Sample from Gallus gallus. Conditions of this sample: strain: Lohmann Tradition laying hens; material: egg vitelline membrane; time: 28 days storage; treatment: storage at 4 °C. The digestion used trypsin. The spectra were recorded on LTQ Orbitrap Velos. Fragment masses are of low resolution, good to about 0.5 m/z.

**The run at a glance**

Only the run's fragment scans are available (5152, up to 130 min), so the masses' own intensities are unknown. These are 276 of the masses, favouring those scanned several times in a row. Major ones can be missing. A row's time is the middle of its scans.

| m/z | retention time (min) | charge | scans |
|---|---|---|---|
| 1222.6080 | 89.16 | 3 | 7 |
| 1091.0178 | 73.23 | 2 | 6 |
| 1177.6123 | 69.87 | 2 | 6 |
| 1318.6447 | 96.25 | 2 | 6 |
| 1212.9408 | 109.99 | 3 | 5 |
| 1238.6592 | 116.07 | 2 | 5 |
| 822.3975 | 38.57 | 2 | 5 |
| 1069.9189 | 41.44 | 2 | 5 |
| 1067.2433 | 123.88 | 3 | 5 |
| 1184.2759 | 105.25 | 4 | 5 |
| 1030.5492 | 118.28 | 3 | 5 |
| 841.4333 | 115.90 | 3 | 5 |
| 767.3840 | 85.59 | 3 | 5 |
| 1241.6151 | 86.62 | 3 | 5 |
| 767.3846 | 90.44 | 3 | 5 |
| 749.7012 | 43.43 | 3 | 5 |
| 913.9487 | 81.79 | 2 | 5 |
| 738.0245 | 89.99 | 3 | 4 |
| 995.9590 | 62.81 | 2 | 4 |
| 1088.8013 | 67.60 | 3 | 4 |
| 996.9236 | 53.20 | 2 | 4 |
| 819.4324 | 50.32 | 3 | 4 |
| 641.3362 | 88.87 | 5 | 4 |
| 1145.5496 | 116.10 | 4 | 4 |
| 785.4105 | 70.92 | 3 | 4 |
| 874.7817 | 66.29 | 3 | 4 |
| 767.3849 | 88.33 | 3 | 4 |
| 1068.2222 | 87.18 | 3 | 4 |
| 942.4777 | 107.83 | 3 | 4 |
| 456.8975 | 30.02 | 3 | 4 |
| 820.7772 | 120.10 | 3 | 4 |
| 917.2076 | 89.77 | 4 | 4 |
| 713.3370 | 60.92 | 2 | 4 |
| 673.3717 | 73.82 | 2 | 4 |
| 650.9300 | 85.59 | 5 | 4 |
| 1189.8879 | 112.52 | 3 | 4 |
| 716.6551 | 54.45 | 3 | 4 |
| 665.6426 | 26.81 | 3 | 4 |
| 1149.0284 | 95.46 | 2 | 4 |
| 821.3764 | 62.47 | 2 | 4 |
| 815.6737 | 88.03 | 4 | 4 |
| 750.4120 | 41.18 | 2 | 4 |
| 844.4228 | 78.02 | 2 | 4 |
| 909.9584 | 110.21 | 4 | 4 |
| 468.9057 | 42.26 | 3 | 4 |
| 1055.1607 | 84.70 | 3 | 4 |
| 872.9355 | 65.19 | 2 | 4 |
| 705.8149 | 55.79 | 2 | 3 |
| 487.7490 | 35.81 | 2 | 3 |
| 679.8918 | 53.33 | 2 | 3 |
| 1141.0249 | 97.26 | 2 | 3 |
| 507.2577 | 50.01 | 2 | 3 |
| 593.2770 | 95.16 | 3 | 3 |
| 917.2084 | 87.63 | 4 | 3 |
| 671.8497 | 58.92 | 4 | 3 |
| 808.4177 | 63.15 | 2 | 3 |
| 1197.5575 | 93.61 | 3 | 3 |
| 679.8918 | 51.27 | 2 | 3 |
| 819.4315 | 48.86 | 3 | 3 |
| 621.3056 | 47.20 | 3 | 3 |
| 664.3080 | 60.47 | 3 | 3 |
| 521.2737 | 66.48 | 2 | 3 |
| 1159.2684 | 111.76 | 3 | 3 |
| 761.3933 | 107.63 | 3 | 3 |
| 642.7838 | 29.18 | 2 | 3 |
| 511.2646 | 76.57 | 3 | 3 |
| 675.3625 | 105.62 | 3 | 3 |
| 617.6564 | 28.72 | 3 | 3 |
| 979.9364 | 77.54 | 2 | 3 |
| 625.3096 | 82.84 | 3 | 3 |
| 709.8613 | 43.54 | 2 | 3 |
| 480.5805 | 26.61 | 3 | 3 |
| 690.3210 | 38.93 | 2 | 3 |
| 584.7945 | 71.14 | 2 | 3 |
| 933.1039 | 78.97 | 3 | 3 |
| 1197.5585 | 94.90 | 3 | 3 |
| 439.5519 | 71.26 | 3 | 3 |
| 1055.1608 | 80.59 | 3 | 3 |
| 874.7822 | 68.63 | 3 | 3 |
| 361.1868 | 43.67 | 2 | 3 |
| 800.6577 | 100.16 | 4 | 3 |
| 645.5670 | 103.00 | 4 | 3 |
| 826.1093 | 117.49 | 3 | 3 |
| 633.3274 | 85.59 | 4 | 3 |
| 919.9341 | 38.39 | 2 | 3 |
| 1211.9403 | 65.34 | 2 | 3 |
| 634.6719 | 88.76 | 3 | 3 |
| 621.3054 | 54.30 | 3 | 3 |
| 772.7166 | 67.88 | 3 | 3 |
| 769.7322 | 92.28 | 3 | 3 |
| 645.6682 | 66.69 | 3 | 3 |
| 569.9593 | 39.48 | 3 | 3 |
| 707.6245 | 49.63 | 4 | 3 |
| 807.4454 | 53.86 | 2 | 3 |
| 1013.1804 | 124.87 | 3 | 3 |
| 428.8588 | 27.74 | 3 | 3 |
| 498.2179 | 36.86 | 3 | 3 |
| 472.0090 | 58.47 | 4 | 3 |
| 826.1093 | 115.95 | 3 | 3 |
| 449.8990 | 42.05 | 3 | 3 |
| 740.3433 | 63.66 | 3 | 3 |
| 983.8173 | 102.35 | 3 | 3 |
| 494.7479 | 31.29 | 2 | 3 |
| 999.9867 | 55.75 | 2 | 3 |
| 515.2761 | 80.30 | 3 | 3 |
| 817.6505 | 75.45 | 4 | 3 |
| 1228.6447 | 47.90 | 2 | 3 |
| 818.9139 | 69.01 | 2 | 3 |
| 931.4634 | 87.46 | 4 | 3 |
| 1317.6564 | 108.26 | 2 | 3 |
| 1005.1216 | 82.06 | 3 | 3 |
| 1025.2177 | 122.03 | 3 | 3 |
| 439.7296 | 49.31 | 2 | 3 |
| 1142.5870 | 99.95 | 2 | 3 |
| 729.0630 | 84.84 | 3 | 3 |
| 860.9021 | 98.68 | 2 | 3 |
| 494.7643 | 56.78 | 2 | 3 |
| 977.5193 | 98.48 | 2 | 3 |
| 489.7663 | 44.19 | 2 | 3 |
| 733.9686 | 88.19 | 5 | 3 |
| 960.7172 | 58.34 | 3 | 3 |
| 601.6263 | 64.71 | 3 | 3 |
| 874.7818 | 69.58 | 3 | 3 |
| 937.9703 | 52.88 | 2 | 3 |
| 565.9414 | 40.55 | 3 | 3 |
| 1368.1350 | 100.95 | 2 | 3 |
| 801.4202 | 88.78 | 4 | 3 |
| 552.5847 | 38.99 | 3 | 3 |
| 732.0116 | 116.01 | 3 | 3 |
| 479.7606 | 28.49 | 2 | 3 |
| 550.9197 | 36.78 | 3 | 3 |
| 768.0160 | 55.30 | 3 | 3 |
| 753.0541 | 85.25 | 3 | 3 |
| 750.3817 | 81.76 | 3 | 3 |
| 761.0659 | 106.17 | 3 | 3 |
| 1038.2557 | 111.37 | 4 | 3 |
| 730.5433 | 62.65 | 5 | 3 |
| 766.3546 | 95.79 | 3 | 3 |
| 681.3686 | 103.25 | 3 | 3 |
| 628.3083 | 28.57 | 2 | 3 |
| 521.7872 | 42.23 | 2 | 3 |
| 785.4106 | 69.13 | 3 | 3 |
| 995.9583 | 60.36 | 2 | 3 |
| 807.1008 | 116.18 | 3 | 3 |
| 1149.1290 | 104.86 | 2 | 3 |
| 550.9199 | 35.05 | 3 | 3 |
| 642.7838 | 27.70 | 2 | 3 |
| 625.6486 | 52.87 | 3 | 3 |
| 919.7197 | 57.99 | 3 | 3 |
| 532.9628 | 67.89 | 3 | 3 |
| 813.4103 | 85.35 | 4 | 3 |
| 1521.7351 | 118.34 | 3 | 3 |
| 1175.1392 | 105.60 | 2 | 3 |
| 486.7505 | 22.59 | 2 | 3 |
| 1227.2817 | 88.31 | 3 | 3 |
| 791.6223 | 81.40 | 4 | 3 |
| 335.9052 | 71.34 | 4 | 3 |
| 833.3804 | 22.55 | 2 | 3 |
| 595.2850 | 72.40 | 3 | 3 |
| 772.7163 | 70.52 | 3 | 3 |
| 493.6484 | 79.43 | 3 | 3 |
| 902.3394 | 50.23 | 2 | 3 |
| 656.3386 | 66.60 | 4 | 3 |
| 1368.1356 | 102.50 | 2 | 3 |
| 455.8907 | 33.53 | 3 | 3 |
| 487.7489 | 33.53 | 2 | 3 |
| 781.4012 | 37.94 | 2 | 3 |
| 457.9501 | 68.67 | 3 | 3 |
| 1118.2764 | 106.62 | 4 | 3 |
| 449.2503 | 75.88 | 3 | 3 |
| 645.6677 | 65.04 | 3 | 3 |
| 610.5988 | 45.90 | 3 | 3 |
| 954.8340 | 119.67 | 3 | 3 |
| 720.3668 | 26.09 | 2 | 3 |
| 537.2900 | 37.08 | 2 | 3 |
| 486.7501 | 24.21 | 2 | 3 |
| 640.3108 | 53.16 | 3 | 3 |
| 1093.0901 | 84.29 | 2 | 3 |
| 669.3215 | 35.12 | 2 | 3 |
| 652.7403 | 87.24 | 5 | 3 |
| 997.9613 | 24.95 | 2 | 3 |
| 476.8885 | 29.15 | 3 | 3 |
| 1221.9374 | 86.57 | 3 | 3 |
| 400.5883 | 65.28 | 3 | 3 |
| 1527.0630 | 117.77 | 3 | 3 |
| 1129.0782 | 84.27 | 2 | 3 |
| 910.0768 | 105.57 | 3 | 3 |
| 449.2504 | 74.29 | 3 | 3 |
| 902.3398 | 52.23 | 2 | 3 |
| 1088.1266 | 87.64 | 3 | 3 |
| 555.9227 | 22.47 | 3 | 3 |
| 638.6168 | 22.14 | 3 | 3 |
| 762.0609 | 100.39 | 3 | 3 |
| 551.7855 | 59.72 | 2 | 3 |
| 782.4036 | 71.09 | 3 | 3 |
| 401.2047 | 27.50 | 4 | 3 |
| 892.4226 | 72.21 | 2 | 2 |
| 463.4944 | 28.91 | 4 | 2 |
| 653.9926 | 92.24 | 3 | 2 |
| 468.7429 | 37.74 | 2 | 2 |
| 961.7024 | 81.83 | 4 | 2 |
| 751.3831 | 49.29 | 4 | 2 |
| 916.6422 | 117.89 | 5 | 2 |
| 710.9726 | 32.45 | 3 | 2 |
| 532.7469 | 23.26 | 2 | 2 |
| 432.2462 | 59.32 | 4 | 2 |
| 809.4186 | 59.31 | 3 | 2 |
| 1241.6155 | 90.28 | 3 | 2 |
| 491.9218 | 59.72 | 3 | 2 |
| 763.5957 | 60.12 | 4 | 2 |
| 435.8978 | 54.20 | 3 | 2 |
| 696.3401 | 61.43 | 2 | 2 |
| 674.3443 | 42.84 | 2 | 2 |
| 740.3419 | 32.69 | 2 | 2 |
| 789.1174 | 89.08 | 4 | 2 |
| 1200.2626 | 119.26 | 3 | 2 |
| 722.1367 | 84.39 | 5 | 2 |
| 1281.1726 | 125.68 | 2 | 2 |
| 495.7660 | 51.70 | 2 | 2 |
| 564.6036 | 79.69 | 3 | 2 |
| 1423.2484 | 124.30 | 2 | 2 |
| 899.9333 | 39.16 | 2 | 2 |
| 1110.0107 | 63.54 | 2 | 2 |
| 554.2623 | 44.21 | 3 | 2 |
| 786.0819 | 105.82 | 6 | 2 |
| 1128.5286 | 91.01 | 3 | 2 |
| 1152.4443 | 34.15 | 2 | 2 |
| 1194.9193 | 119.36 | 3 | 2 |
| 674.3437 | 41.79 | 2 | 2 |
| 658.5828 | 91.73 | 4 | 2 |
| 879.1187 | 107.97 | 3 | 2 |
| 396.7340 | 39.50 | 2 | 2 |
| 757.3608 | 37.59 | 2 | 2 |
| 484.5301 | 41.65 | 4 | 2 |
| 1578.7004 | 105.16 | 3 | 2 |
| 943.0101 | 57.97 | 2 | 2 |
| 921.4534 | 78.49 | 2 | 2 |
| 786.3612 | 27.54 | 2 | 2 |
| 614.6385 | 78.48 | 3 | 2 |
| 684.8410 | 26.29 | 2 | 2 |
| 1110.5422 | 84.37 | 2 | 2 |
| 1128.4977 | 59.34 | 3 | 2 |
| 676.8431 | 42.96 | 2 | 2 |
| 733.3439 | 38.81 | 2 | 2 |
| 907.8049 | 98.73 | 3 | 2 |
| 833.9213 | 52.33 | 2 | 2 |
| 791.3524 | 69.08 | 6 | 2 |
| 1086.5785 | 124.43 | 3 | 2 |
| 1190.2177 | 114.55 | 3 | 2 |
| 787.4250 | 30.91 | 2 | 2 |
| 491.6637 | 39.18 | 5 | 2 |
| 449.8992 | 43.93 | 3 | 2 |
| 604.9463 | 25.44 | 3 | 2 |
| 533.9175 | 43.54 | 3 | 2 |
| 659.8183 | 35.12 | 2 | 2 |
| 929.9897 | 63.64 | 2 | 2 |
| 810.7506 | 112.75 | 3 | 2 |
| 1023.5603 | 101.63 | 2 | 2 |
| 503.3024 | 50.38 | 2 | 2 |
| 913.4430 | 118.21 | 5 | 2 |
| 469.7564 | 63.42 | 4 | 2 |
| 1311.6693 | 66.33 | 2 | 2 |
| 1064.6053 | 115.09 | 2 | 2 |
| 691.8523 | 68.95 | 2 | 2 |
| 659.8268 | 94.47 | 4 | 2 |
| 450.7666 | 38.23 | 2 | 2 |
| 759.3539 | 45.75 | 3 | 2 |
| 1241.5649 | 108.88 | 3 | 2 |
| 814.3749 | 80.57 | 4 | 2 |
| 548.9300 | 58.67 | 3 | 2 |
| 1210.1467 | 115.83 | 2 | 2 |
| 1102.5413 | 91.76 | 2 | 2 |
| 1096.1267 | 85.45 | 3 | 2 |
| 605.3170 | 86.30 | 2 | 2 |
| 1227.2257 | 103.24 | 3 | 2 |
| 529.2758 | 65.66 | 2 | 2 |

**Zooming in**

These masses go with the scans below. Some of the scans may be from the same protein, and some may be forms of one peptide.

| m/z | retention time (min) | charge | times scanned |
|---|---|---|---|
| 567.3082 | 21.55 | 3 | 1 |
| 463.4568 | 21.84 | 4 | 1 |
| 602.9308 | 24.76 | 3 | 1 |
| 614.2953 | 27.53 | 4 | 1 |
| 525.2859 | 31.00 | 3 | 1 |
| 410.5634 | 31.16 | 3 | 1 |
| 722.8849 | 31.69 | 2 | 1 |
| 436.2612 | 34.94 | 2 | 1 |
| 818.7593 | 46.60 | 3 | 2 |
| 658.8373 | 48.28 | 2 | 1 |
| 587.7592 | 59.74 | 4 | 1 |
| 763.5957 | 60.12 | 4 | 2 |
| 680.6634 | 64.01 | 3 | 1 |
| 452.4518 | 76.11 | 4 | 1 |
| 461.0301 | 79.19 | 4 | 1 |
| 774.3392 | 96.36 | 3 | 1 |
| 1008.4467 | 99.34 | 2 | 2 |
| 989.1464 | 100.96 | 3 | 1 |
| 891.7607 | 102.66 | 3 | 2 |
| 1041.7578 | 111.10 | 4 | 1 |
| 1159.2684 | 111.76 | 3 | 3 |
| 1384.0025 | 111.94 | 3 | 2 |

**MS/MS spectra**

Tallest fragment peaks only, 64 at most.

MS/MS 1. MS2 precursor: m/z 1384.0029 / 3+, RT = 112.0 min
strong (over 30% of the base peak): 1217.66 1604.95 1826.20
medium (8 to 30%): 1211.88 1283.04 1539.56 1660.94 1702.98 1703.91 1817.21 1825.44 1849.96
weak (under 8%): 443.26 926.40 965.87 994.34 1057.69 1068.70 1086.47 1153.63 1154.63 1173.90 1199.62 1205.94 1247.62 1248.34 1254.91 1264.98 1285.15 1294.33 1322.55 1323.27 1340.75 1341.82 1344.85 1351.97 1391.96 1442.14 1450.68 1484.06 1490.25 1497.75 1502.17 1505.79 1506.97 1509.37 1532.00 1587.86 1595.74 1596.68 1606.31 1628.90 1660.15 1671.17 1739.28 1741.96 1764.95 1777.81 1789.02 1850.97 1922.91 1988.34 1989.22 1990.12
Fragment annotation: 926.40 [b9-NH3+]; 1173.90 [y20++]; 1217.66 [y32+++]; 1283.04 [y22++]; 1702.98 [y15+]; 1703.91 [y15+ 13C]; 1817.21 [y32-NH3++]; 1825.44 [y32++]; 1849.96 [y16+]; 1850.97 [y16+ 13C]
Interpretation: LASTQPGC(cam)QPTQTTDAFVLFHFPVTQC(cam)GTTVQVIEDR [0.90]

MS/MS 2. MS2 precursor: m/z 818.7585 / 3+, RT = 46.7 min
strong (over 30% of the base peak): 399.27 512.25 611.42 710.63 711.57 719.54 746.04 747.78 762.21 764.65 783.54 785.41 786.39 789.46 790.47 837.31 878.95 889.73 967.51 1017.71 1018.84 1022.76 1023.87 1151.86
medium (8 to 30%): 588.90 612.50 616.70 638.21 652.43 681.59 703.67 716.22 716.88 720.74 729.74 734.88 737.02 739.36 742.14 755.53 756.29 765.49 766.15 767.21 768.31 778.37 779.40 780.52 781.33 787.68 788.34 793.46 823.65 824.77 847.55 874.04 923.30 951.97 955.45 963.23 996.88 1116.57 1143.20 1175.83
Fragment annotation: no ion series assigned
Interpretation: unidentified

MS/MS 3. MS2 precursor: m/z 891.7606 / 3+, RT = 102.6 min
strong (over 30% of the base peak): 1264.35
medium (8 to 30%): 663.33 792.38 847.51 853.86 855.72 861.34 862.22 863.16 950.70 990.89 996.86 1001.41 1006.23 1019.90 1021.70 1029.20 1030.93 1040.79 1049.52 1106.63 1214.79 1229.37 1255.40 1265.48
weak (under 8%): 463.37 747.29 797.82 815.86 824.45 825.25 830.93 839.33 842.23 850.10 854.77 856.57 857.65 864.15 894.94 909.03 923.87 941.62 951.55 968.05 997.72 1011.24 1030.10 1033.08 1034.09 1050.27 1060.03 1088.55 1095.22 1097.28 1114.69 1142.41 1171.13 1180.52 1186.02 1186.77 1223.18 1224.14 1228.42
Fragment annotation: 463.37 [y4+]; 663.33 [y6+]; 792.38 [y7+]; 853.86 [b14-NH3++ or b14-H2O++]; 861.34 [y8-H2O+]; 862.22 [b14++ or y8-NH3+]; 941.62 [b16++]; 950.70 [y9+]; 951.55 [y9+ 13C]; 996.86 [b17-H2O++]; 1006.23 [b17++]; 1049.52 [b18++]; 1114.69 [y19++]; 1171.13 [y20++]; 1180.52 [y11+]; 1186.02 [b20++]; 1214.79 [b21++]; 1264.35 [b22++]
Interpretation: GFQIM(ox)PHVQYIYTEASESLC(cam)GVK [0.99]

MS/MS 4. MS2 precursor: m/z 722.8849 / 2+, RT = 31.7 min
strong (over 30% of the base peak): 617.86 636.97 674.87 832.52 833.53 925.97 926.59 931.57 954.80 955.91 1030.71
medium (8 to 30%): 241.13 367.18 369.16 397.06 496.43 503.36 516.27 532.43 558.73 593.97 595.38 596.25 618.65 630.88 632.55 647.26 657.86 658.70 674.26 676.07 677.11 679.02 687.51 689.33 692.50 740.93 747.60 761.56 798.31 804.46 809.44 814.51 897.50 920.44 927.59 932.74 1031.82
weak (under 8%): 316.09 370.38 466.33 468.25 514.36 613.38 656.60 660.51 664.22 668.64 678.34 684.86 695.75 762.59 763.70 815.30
Fragment annotation: 241.13 [b2-H2O+]; 316.09 [b3+]; 466.33 [y8++]; 496.43 [b5-H2O+]; 503.36 [y4+]; 514.36 [b5+]; 593.97 [y11++]; 595.38 [b6-H2O+]; 613.38 [b6+]; 632.55 [y5+]; 658.70 [y12++]; 761.56 [y6+]; 762.59 [y6+ 13C]; 814.51 [y7-H2O+]; 832.52 [y7+]; 833.53 [y7+ 13C]; 931.57 [y8+]; 932.74 [y8+ 13C]; 1030.71 [y9+]; 1031.82 [y9+ 13C]
Interpretation: EEGVVVAEESIRK [0.99]

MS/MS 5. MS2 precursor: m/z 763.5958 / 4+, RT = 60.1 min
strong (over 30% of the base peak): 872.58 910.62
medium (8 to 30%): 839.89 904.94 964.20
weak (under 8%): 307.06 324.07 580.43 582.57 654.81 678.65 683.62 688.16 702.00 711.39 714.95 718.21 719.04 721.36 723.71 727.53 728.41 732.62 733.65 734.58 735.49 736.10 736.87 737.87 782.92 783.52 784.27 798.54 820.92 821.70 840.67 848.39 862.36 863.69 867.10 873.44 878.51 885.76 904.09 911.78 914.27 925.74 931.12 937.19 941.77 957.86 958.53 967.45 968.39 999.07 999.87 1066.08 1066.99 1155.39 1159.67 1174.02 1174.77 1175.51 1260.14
Fragment annotation: 307.06 [y2+]; 324.07 [b2+]; 782.92 [y12++]; 839.89 [y21+++]; 872.58 [y22+++]; 904.09 [y14++]; 1066.08 [y17++]; 1174.02 [y19++]
Interpretation: YC(cam)NPGISEPVKIENYQHC(cam)EPSELC(cam)K [0.99]

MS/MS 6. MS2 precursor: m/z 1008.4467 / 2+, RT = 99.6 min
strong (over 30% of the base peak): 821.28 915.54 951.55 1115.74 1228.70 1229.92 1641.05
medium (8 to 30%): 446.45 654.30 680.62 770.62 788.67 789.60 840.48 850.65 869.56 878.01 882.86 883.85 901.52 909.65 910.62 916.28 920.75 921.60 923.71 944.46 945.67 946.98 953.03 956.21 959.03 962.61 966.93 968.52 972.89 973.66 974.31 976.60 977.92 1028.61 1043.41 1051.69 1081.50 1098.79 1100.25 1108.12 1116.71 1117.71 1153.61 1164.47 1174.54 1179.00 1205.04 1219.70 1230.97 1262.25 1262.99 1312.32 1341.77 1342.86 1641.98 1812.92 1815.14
Fragment annotation: 446.45 [y4+]; 680.62 [y6+]; 770.62 [b7-H2O+]; 788.67 [b7+]; 821.28 [y14++]; 840.48 [y7+]; 878.01 [y15++]; 901.52 [b8+]; 1115.74 [y9+]; 1116.71 [y9+ 13C]; 1228.70 [y10+]; 1341.77 [y11+]; 1342.86 [y11+ 13C]; 1641.05 [y14+]; 1641.98 [y14+ 13C]; 1812.92 [b15+]
Interpretation: TC(cam)NPSDILQM(ox)C(cam)SFLEGK [0.98]

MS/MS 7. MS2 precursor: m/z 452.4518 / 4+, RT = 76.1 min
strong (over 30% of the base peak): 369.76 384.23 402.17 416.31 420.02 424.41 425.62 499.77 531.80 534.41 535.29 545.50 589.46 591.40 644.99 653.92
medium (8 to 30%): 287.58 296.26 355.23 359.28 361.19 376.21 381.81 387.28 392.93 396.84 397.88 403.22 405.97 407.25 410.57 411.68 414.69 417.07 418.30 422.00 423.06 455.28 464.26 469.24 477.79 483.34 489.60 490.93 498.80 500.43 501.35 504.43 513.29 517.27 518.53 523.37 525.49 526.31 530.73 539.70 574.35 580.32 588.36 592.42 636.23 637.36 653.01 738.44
Fragment annotation: no ion series assigned
Interpretation: not identified

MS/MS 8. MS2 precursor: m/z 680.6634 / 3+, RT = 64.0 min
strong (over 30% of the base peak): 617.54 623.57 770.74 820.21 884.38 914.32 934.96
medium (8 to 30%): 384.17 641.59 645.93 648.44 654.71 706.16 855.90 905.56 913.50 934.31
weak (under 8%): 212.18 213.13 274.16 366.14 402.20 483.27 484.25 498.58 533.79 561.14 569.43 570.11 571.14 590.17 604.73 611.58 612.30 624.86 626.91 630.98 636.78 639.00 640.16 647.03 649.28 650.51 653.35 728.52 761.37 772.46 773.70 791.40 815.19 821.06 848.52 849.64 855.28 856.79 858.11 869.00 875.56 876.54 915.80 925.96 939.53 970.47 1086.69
Fragment annotation: 274.16 [b3+]; 384.17 [b5-H2O+]; 483.27 [b6-H2O+]; 533.79 [y9++]; 604.73 [y11++]; 612.30 [b7-H2O+]; 623.57 [y18+++]; 648.44 [y12++]; 706.16 [y13++]; 770.74 [y14++]; 820.21 [y15++]; 848.52 [y7+]; 849.64 [y7+ 13C]; 855.90 [y16++]; 884.38 [y17++]; 934.31 [y18++]
Interpretation: TATGAVEDSAAAFGNSWKTR [0.99]

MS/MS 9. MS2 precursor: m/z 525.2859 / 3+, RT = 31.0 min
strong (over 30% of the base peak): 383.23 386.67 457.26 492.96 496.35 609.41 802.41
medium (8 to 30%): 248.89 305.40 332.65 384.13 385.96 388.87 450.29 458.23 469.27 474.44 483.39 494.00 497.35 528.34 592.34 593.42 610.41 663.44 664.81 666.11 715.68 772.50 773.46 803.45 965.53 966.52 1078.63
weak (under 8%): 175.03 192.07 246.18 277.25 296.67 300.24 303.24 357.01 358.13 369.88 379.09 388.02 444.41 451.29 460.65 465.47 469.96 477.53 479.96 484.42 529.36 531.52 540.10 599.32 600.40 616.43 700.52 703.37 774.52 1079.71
Fragment annotation: 175.03 [y1+]; 246.18 [y2+]; 248.89 [y4++]; 305.40 [y5++]; 383.23 [y3+]; 384.13 [y3+ 13C]; 386.67 [y6++]; 474.44 [b9-H2O++]; 479.96 [y8++]; 483.39 [b9++ or b5-H2O+]; 496.35 [y4+]; 497.35 [y4+ 13C]; 528.34 [y9-H2O++]; 592.34 [y5-NH3+]; 593.42 [y5-NH3+ 13C]; 599.32 [b6-NH3+]; 600.40 [b6-NH3+ 13C]; 609.41 [y5+]; 610.41 [y5+ 13C]; 616.43 [b6+]; 664.81 [b12++]; 666.11 [y11++]; 700.52 [b13++]; 703.37 [b7+]; 715.68 [y12++]; 772.50 [y6+]; 773.46 [y6+ 13C]; 802.41 [b8+]; 803.45 [b8+ 13C]; 965.53 [b9+]; 966.52 [b9+ 13C]; 1078.63 [b10+]; 1079.71 [b10+ 13C]
Interpretation: GSVTRDSVYILHAR [0.99]

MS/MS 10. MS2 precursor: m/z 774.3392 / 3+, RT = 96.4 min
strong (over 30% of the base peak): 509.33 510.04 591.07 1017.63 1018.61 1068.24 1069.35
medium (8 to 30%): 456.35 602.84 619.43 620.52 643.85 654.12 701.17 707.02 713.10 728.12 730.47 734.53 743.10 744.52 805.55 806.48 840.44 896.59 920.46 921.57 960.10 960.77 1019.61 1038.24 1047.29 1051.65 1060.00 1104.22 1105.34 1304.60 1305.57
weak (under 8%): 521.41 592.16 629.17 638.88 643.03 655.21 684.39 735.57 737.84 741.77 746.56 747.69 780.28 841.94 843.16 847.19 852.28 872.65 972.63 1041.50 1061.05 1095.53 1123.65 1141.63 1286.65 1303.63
Fragment annotation: no ion series assigned
Interpretation: no peptide assigned

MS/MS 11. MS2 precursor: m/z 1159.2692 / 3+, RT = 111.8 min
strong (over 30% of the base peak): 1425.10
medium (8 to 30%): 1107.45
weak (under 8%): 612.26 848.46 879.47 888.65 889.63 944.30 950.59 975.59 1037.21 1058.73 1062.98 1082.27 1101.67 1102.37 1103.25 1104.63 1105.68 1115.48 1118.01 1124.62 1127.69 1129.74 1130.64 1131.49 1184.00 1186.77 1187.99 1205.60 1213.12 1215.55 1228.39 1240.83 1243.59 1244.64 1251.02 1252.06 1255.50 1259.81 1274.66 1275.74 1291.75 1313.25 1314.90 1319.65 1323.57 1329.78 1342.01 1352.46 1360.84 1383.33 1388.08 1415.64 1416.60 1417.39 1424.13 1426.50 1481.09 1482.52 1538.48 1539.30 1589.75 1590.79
Fragment annotation: 888.65 [y9+]; 975.59 [y10+]; 1037.21 [b19++]; 1058.73 [y20++]; 1101.67 [b20++]; 1104.63 [y11+]; 1105.68 [y11+ 13C]; 1186.77 [b22++]; 1274.66 [y13+]; 1275.74 [y13+ 13C]; 1360.84 [b13+]; 1589.75 [y15+]; 1590.79 [y15+ 13C]
Interpretation: SAGWNIPIGTLLHRGAIEWEGIESGSVEQAVAK [0.45]; or SAGWNIPIGTLIHRGAIEWEGIESGSVEQAVAK [0.45]

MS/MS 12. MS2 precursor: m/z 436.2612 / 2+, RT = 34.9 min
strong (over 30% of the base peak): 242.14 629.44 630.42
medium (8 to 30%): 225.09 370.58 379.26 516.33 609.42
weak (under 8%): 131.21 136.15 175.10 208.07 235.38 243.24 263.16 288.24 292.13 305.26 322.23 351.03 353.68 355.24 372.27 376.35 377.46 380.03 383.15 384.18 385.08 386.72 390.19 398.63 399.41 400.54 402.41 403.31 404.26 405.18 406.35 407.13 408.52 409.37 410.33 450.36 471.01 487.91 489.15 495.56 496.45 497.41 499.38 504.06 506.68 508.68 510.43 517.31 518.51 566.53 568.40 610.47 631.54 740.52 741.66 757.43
Fragment annotation: 175.10 [y1+]; 225.09 [b2-NH3+]; 242.14 [b2+]; 288.24 [y2+]; 355.24 [b3+]; 379.26 [y6++]; 402.41 [y3+]; 403.31 [y3+ 13C]; 516.33 [y4+]; 517.31 [y4+ 13C]; 629.44 [y5+]; 630.42 [y5+ 13C]; 740.52 [y6-NH3+]; 741.66 [y6-NH3+ 13C]
Interpretation: LQLNNLR as its M+1 isotope [0.90]

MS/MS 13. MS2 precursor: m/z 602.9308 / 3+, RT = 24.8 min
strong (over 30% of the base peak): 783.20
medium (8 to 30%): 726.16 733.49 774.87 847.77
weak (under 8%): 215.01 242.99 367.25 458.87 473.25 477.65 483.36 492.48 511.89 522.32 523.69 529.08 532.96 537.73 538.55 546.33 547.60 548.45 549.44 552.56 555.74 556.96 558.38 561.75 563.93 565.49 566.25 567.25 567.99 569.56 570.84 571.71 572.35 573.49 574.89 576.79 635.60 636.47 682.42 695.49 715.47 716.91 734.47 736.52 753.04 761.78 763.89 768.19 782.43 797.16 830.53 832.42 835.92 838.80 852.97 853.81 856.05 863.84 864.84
Fragment annotation: 242.99 [b2+]; 511.89 [y8++]; 726.16 [y11++]; 733.49 [y6+]; 734.47 [y6+ 13C]; 783.20 [y12++]; 847.77 [y13++]
Interpretation: IENYQHC(cam)EPSELC(cam)K [0.99]

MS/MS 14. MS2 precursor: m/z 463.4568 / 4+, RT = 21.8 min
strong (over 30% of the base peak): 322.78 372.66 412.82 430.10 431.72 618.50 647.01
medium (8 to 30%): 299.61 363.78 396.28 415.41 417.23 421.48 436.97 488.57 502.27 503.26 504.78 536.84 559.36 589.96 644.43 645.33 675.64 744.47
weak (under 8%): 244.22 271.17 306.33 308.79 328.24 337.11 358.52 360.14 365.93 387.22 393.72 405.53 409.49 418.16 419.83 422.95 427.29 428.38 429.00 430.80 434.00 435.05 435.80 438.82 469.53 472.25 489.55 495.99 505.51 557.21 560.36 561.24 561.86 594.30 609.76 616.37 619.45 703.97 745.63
Fragment annotation: 372.66 [y6++]; 412.82 [y10+++]; 430.10 [b4+]; 431.72 [y11+++]; 536.84 [y9++]; 618.50 [y10++]; 647.01 [y11++ or y5+]; 744.47 [y6+]; 745.63 [y6+ 13C]
Interpretation: EENGEGYEKAPSYSYK [0.98]

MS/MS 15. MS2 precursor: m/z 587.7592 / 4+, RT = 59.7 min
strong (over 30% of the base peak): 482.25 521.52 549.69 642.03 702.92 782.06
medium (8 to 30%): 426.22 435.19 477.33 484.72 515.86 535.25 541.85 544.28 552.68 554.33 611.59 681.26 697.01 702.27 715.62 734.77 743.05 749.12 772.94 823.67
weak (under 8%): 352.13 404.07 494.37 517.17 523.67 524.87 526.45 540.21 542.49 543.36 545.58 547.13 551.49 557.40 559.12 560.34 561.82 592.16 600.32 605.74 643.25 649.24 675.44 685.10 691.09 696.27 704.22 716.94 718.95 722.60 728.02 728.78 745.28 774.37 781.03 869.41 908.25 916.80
Fragment annotation: 404.07 [b3+]; 477.33 [y13+++]; 484.72 [y9++]; 515.86 [y14+++]; 517.17 [b4+]; 540.21 [y5+]; 541.85 [y10++]; 549.69 [y15+++]; 611.59 [y16+++]; 642.03 [y12++]; 715.62 [y13++]; 734.77 [b19+++]; 772.94 [y14++]; 823.67 [y15++]
Interpretation: NEC(cam)IWTDM(ox)LSNFGHSGHQAK [0.99]

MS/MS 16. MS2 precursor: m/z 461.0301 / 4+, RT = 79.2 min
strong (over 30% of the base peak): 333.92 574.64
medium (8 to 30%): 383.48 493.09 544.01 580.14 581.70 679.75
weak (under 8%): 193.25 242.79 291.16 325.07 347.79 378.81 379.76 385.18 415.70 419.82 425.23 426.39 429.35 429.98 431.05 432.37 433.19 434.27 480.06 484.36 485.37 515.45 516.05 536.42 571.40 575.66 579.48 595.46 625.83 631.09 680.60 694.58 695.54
Fragment annotation: 242.79 [b4++]; 347.79 [b6++]; 383.48 [y9+++]; 429.35 [b7++]; 493.09 [y8++]; 574.64 [y9++]; 581.70 [y14+++ or b5+]; 679.75 [y11++]; 694.58 [b6+]; 695.54 [b6+ 13C]
Interpretation: VLRDPIYVEVRLLQK [0.99]

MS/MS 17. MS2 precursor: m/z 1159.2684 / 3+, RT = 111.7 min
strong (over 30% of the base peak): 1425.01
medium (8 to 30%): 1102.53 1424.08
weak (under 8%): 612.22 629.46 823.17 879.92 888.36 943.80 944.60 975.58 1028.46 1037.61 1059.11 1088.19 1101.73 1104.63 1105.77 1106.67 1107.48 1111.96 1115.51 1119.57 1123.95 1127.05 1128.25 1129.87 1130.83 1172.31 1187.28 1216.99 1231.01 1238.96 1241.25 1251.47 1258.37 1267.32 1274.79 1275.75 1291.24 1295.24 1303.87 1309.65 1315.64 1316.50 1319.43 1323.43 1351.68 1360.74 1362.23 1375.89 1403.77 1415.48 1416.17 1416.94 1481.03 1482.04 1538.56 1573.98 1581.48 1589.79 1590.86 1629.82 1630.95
Fragment annotation: 629.46 [b6+]; 823.17 [b16++]; 975.58 [y10+]; 1101.73 [b20++]; 1104.63 [y11+]; 1105.77 [y11+ 13C]; 1274.79 [y13+]; 1275.75 [y13+ 13C]; 1319.43 [y25++]; 1323.43 [b25++]; 1360.74 [b13+]; 1375.89 [y26++]; 1403.77 [y14+]; 1424.08 [y27++]; 1573.98 [b15+]; 1589.79 [y15+]; 1590.86 [y15+ 13C]; 1630.95 [y30++]
Interpretation: SAGWNIPIGTLLHRGAIEWEGIESGSVEQAVAK [0.50]; or SAGWNIPIGTLIHRGAIEWEGIESGSVEQAVAK [0.50]

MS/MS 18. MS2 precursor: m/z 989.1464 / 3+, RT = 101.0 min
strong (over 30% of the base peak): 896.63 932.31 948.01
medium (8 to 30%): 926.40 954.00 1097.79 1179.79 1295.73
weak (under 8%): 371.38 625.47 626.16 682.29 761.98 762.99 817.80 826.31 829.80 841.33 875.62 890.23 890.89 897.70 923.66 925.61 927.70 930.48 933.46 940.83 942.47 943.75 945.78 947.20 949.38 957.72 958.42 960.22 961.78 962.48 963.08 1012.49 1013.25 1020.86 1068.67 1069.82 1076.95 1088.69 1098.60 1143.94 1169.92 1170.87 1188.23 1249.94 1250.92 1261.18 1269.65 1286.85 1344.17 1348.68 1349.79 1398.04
Fragment annotation: no ion series assigned
Interpretation: no confident match

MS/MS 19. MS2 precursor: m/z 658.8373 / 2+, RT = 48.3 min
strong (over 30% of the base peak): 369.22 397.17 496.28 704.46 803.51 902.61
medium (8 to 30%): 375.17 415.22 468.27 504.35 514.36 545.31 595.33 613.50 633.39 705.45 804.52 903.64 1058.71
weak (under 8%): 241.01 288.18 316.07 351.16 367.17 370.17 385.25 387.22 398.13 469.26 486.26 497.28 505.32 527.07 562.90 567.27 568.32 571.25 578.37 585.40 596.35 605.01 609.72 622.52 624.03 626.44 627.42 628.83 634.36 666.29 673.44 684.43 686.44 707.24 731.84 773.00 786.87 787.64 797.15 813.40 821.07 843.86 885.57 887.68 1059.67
Compared with scan 4, the neutral mass is about 128.10 Da lighter. The peaks in common include scan 4's b5+ and b6+. Moved by the same mass: scan 4's y4+ to 375.17 (y3+ here), y5+ to 504.35 (y4+ here), y6+ to 633.39 (y5+ here), y7+ to 704.46 (y6+ here), y8+ to 803.51 (y7+ here).
Fragment annotation: 375.17 [y3+]; 387.22 [a4+]; 397.17 [b4-H2O+]; 398.13 [b4-H2O+ 13C]; 415.22 [b4+]; 496.28 [b5-H2O+]; 497.28 [b5-H2O+ 13C]; 504.35 [y4+]; 505.32 [y4+ 13C]; 514.36 [b5+]; 595.33 [b6-H2O+]; 596.35 [b6-H2O+ 13C]; 613.50 [b6+]; 633.39 [y5+]; 634.36 [y5+ 13C]; 684.43 [b7+]; 686.44 [y6-H2O+]; 704.46 [y6+]; 705.45 [y6+ 13C]; 803.51 [y7+]; 804.52 [y7+ 13C]; 813.40 [b8+]; 885.57 [y8-NH3+]; 902.61 [y8+]; 903.64 [y8+ 13C]; 1058.71 [y10+]; 1059.67 [y10+ 13C]
Interpretation: EEGVVVAEESIR [0.99]

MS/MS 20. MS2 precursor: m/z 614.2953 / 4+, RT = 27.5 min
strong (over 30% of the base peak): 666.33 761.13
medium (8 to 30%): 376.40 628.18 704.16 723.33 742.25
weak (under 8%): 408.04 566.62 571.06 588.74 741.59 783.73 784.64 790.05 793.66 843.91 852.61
Fragment annotation: 376.40 [y6++]; 666.33 [y17+++]; 704.16 [y18+++]; 742.25 [b9-H2O+]; 761.13 [y21+++ or b22+++]; 790.05 [y22+++]
Interpretation: SSGGGLDVSQTEDRQADGRYTVR [0.90]

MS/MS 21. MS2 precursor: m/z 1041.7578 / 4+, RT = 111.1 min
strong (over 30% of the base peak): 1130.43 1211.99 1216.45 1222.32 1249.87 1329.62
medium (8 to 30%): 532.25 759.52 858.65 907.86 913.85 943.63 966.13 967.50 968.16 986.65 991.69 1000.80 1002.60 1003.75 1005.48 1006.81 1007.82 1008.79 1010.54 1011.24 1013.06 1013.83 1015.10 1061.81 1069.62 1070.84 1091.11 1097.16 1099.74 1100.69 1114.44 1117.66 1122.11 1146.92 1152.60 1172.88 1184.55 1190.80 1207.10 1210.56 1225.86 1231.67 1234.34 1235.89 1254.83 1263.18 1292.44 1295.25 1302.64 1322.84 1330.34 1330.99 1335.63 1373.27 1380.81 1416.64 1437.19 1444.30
Fragment annotation: 532.25 [y4+]; 759.52 [y6+]; 858.65 [y7+]; 943.63 [b18-H2O++ or b9+]; 1008.79 [y26+++ or b19++]; 1117.66 [y10+]; 1222.32 [y32+++]; 1322.84 [b24++]; 1373.27 [b25++]; 1437.19 [b26++]
Interpretation: LASTQPGC(cam)QPTQTTDAFVLFHFPVTQC(pam)GTTVQVIEDR [0.40]

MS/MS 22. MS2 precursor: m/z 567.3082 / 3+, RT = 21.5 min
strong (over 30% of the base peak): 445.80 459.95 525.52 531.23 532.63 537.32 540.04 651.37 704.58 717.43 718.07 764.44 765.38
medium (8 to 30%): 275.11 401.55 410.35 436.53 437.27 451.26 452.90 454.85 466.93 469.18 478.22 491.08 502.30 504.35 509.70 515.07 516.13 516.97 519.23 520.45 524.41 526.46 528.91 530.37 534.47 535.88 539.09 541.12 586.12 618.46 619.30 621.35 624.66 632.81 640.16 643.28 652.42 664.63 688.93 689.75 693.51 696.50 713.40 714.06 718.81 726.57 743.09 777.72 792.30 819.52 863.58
Fragment annotation: 275.11 [y2+]; 459.95 [y12+++ or b9-H2O++]; 504.35 [y4+]; 525.52 [b10++]; 651.37 [y5+]; 652.42 [y5+ 13C]; 688.93 [y12++]; 704.58 [b13-H2O++]; 713.40 [b13++]; 717.43 [y13++]; 764.44 [y6+]; 765.38 [y6+ 13C]; 863.58 [y7+]
Interpretation: EHGKGTNLVLFNDKK [0.99]

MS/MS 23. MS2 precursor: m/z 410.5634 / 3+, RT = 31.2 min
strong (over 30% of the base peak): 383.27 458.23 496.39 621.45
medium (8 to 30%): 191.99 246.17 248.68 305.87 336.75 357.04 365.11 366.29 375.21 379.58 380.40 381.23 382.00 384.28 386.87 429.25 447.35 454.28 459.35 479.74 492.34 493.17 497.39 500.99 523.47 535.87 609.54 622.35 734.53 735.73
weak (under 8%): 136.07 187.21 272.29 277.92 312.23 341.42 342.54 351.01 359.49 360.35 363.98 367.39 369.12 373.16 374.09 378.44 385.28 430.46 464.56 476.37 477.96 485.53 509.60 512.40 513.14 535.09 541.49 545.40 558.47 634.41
Against scan 9, this peptide measures about 344.17 Da lighter. Shared peaks include scan 9's y2+, y3+, y4+, y5+, y6++ and y8++. Moved by the same mass, divided by the ion's charge: scan 9's b6+ to 272.29 (b2+ here), b8+ to 458.23 (b4+ here), b9+ to 621.45 (b5+ here), b10+ to 734.53 (b6+ here), b12++ to 493.17 (b8++ here).
Fragment annotation: 136.07 [imm(Y)]; 246.17 [y2+]; 272.29 [b2+]; 383.27 [y3+]; 384.28 [y3+ 13C]; 386.87 [y6++]; 458.23 [b4+]; 459.35 [b4+ 13C]; 479.74 [y8++]; 493.17 [b8++]; 496.39 [y4+]; 497.39 [y4+ 13C]; 609.54 [y5+]; 621.45 [b5+]; 622.35 [b5+ 13C]; 734.53 [b6+]
Interpretation: RDSVYILHAR [0.99]

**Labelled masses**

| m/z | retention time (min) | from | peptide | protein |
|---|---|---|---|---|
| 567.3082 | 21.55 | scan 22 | EHGKGTNLVLFNDKK | MUC5B |
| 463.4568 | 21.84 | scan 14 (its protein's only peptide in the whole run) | EENGEGYEKAPSYSYK | MCF2L (rests on one peptide) |
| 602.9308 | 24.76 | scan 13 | IENYQHC(cam)EPSELC(cam)K | MUC5B |
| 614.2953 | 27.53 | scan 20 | SSGGGLDVSQTEDRQADGRYTVR | Ig-like domain-containing protein (A0A8V0XEJ5) |
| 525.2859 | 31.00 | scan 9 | GSVTRDSVYILHAR | ZP1 |
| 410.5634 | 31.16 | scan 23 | RDSVYILHAR | ZP1 |
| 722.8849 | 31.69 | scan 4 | EEGVVVAEESIRK | Ig-like domain-containing protein (A0A8V0XEJ5) |
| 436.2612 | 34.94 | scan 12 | LQLNNLR as its M+1 isotope | Ig-like domain-containing protein (A0A8V0XEJ0) |
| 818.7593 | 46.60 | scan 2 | unknown | - |
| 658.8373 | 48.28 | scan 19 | EEGVVVAEESIR | Ig-like domain-containing protein (A0A8V0XEJ5) |
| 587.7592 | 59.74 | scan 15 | NEC(cam)IWTDM(ox)LSNFGHSGHQAK | TIMP3 |
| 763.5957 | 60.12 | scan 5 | YC(cam)NPGISEPVKIENYQHC(cam)EPSELC(cam)K | MUC5B |
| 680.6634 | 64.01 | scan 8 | TATGAVEDSAAAFGNSWKTR | MUC5B |
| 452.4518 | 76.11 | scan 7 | unknown | - |
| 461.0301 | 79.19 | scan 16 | VLRDPIYVEVRLLQK | ZP1 |
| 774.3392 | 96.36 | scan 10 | unknown | - |
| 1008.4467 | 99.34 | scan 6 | TC(cam)NPSDILQM(ox)C(cam)SFLEGK | Ovotransferrin (P02789) |
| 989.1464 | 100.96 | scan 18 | unknown | - |
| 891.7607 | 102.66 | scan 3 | GFQIM(ox)PHVQYIYTEASESLC(cam)GVK | TIMP3 |
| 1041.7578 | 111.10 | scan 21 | LASTQPGC(cam)QPTQTTDAFVLFHFPVTQC(pam)GTTVQVIEDR (only a guess) | ZP1, if the peptide is right |
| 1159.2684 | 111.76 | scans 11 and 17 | SAGWNIPIGTLLHRGAIEWEGIESGSVEQAVAK (I or L uncertain) | Ovotransferrin (P02789) |
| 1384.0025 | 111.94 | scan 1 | LASTQPGC(cam)QPTQTTDAFVLFHFPVTQC(cam)GTTVQVIEDR | ZP1 |

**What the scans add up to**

- Scans 1, 9, 16 and 23: 4 peptides of Zona pellucida glycoprotein 1 (ZP1, A0A8V0Z7G6). These scans cover residues 718-754, 773-786 and 842-856 of its 1100 residues. Scan 21 may belong here too.
- Scans 3 and 15: 2 peptides of Metalloproteinase inhibitor 3 (TIMP3, P26652). These scans cover residues 73-95 and 162-181 of its 212 residues.
- Scans 4, 19 and 20: 3 peptides of Ig-like domain-containing protein (A0A8V0XEJ5). These scans cover residues 160-182 and 204-216 of its 275 residues.
- Scans 5, 8, 13 and 22: 4 peptides of Mucin-5B (MUC5B, Q98UI9). These scans cover residues 547-566, 1505-1519 and 1611-1635 of its 2108 residues.
- Scans 6, 11 and 17: 2 peptides of Ovotransferrin (P02789). These scans cover residues 141-173 and 689-705 of its 705 residues.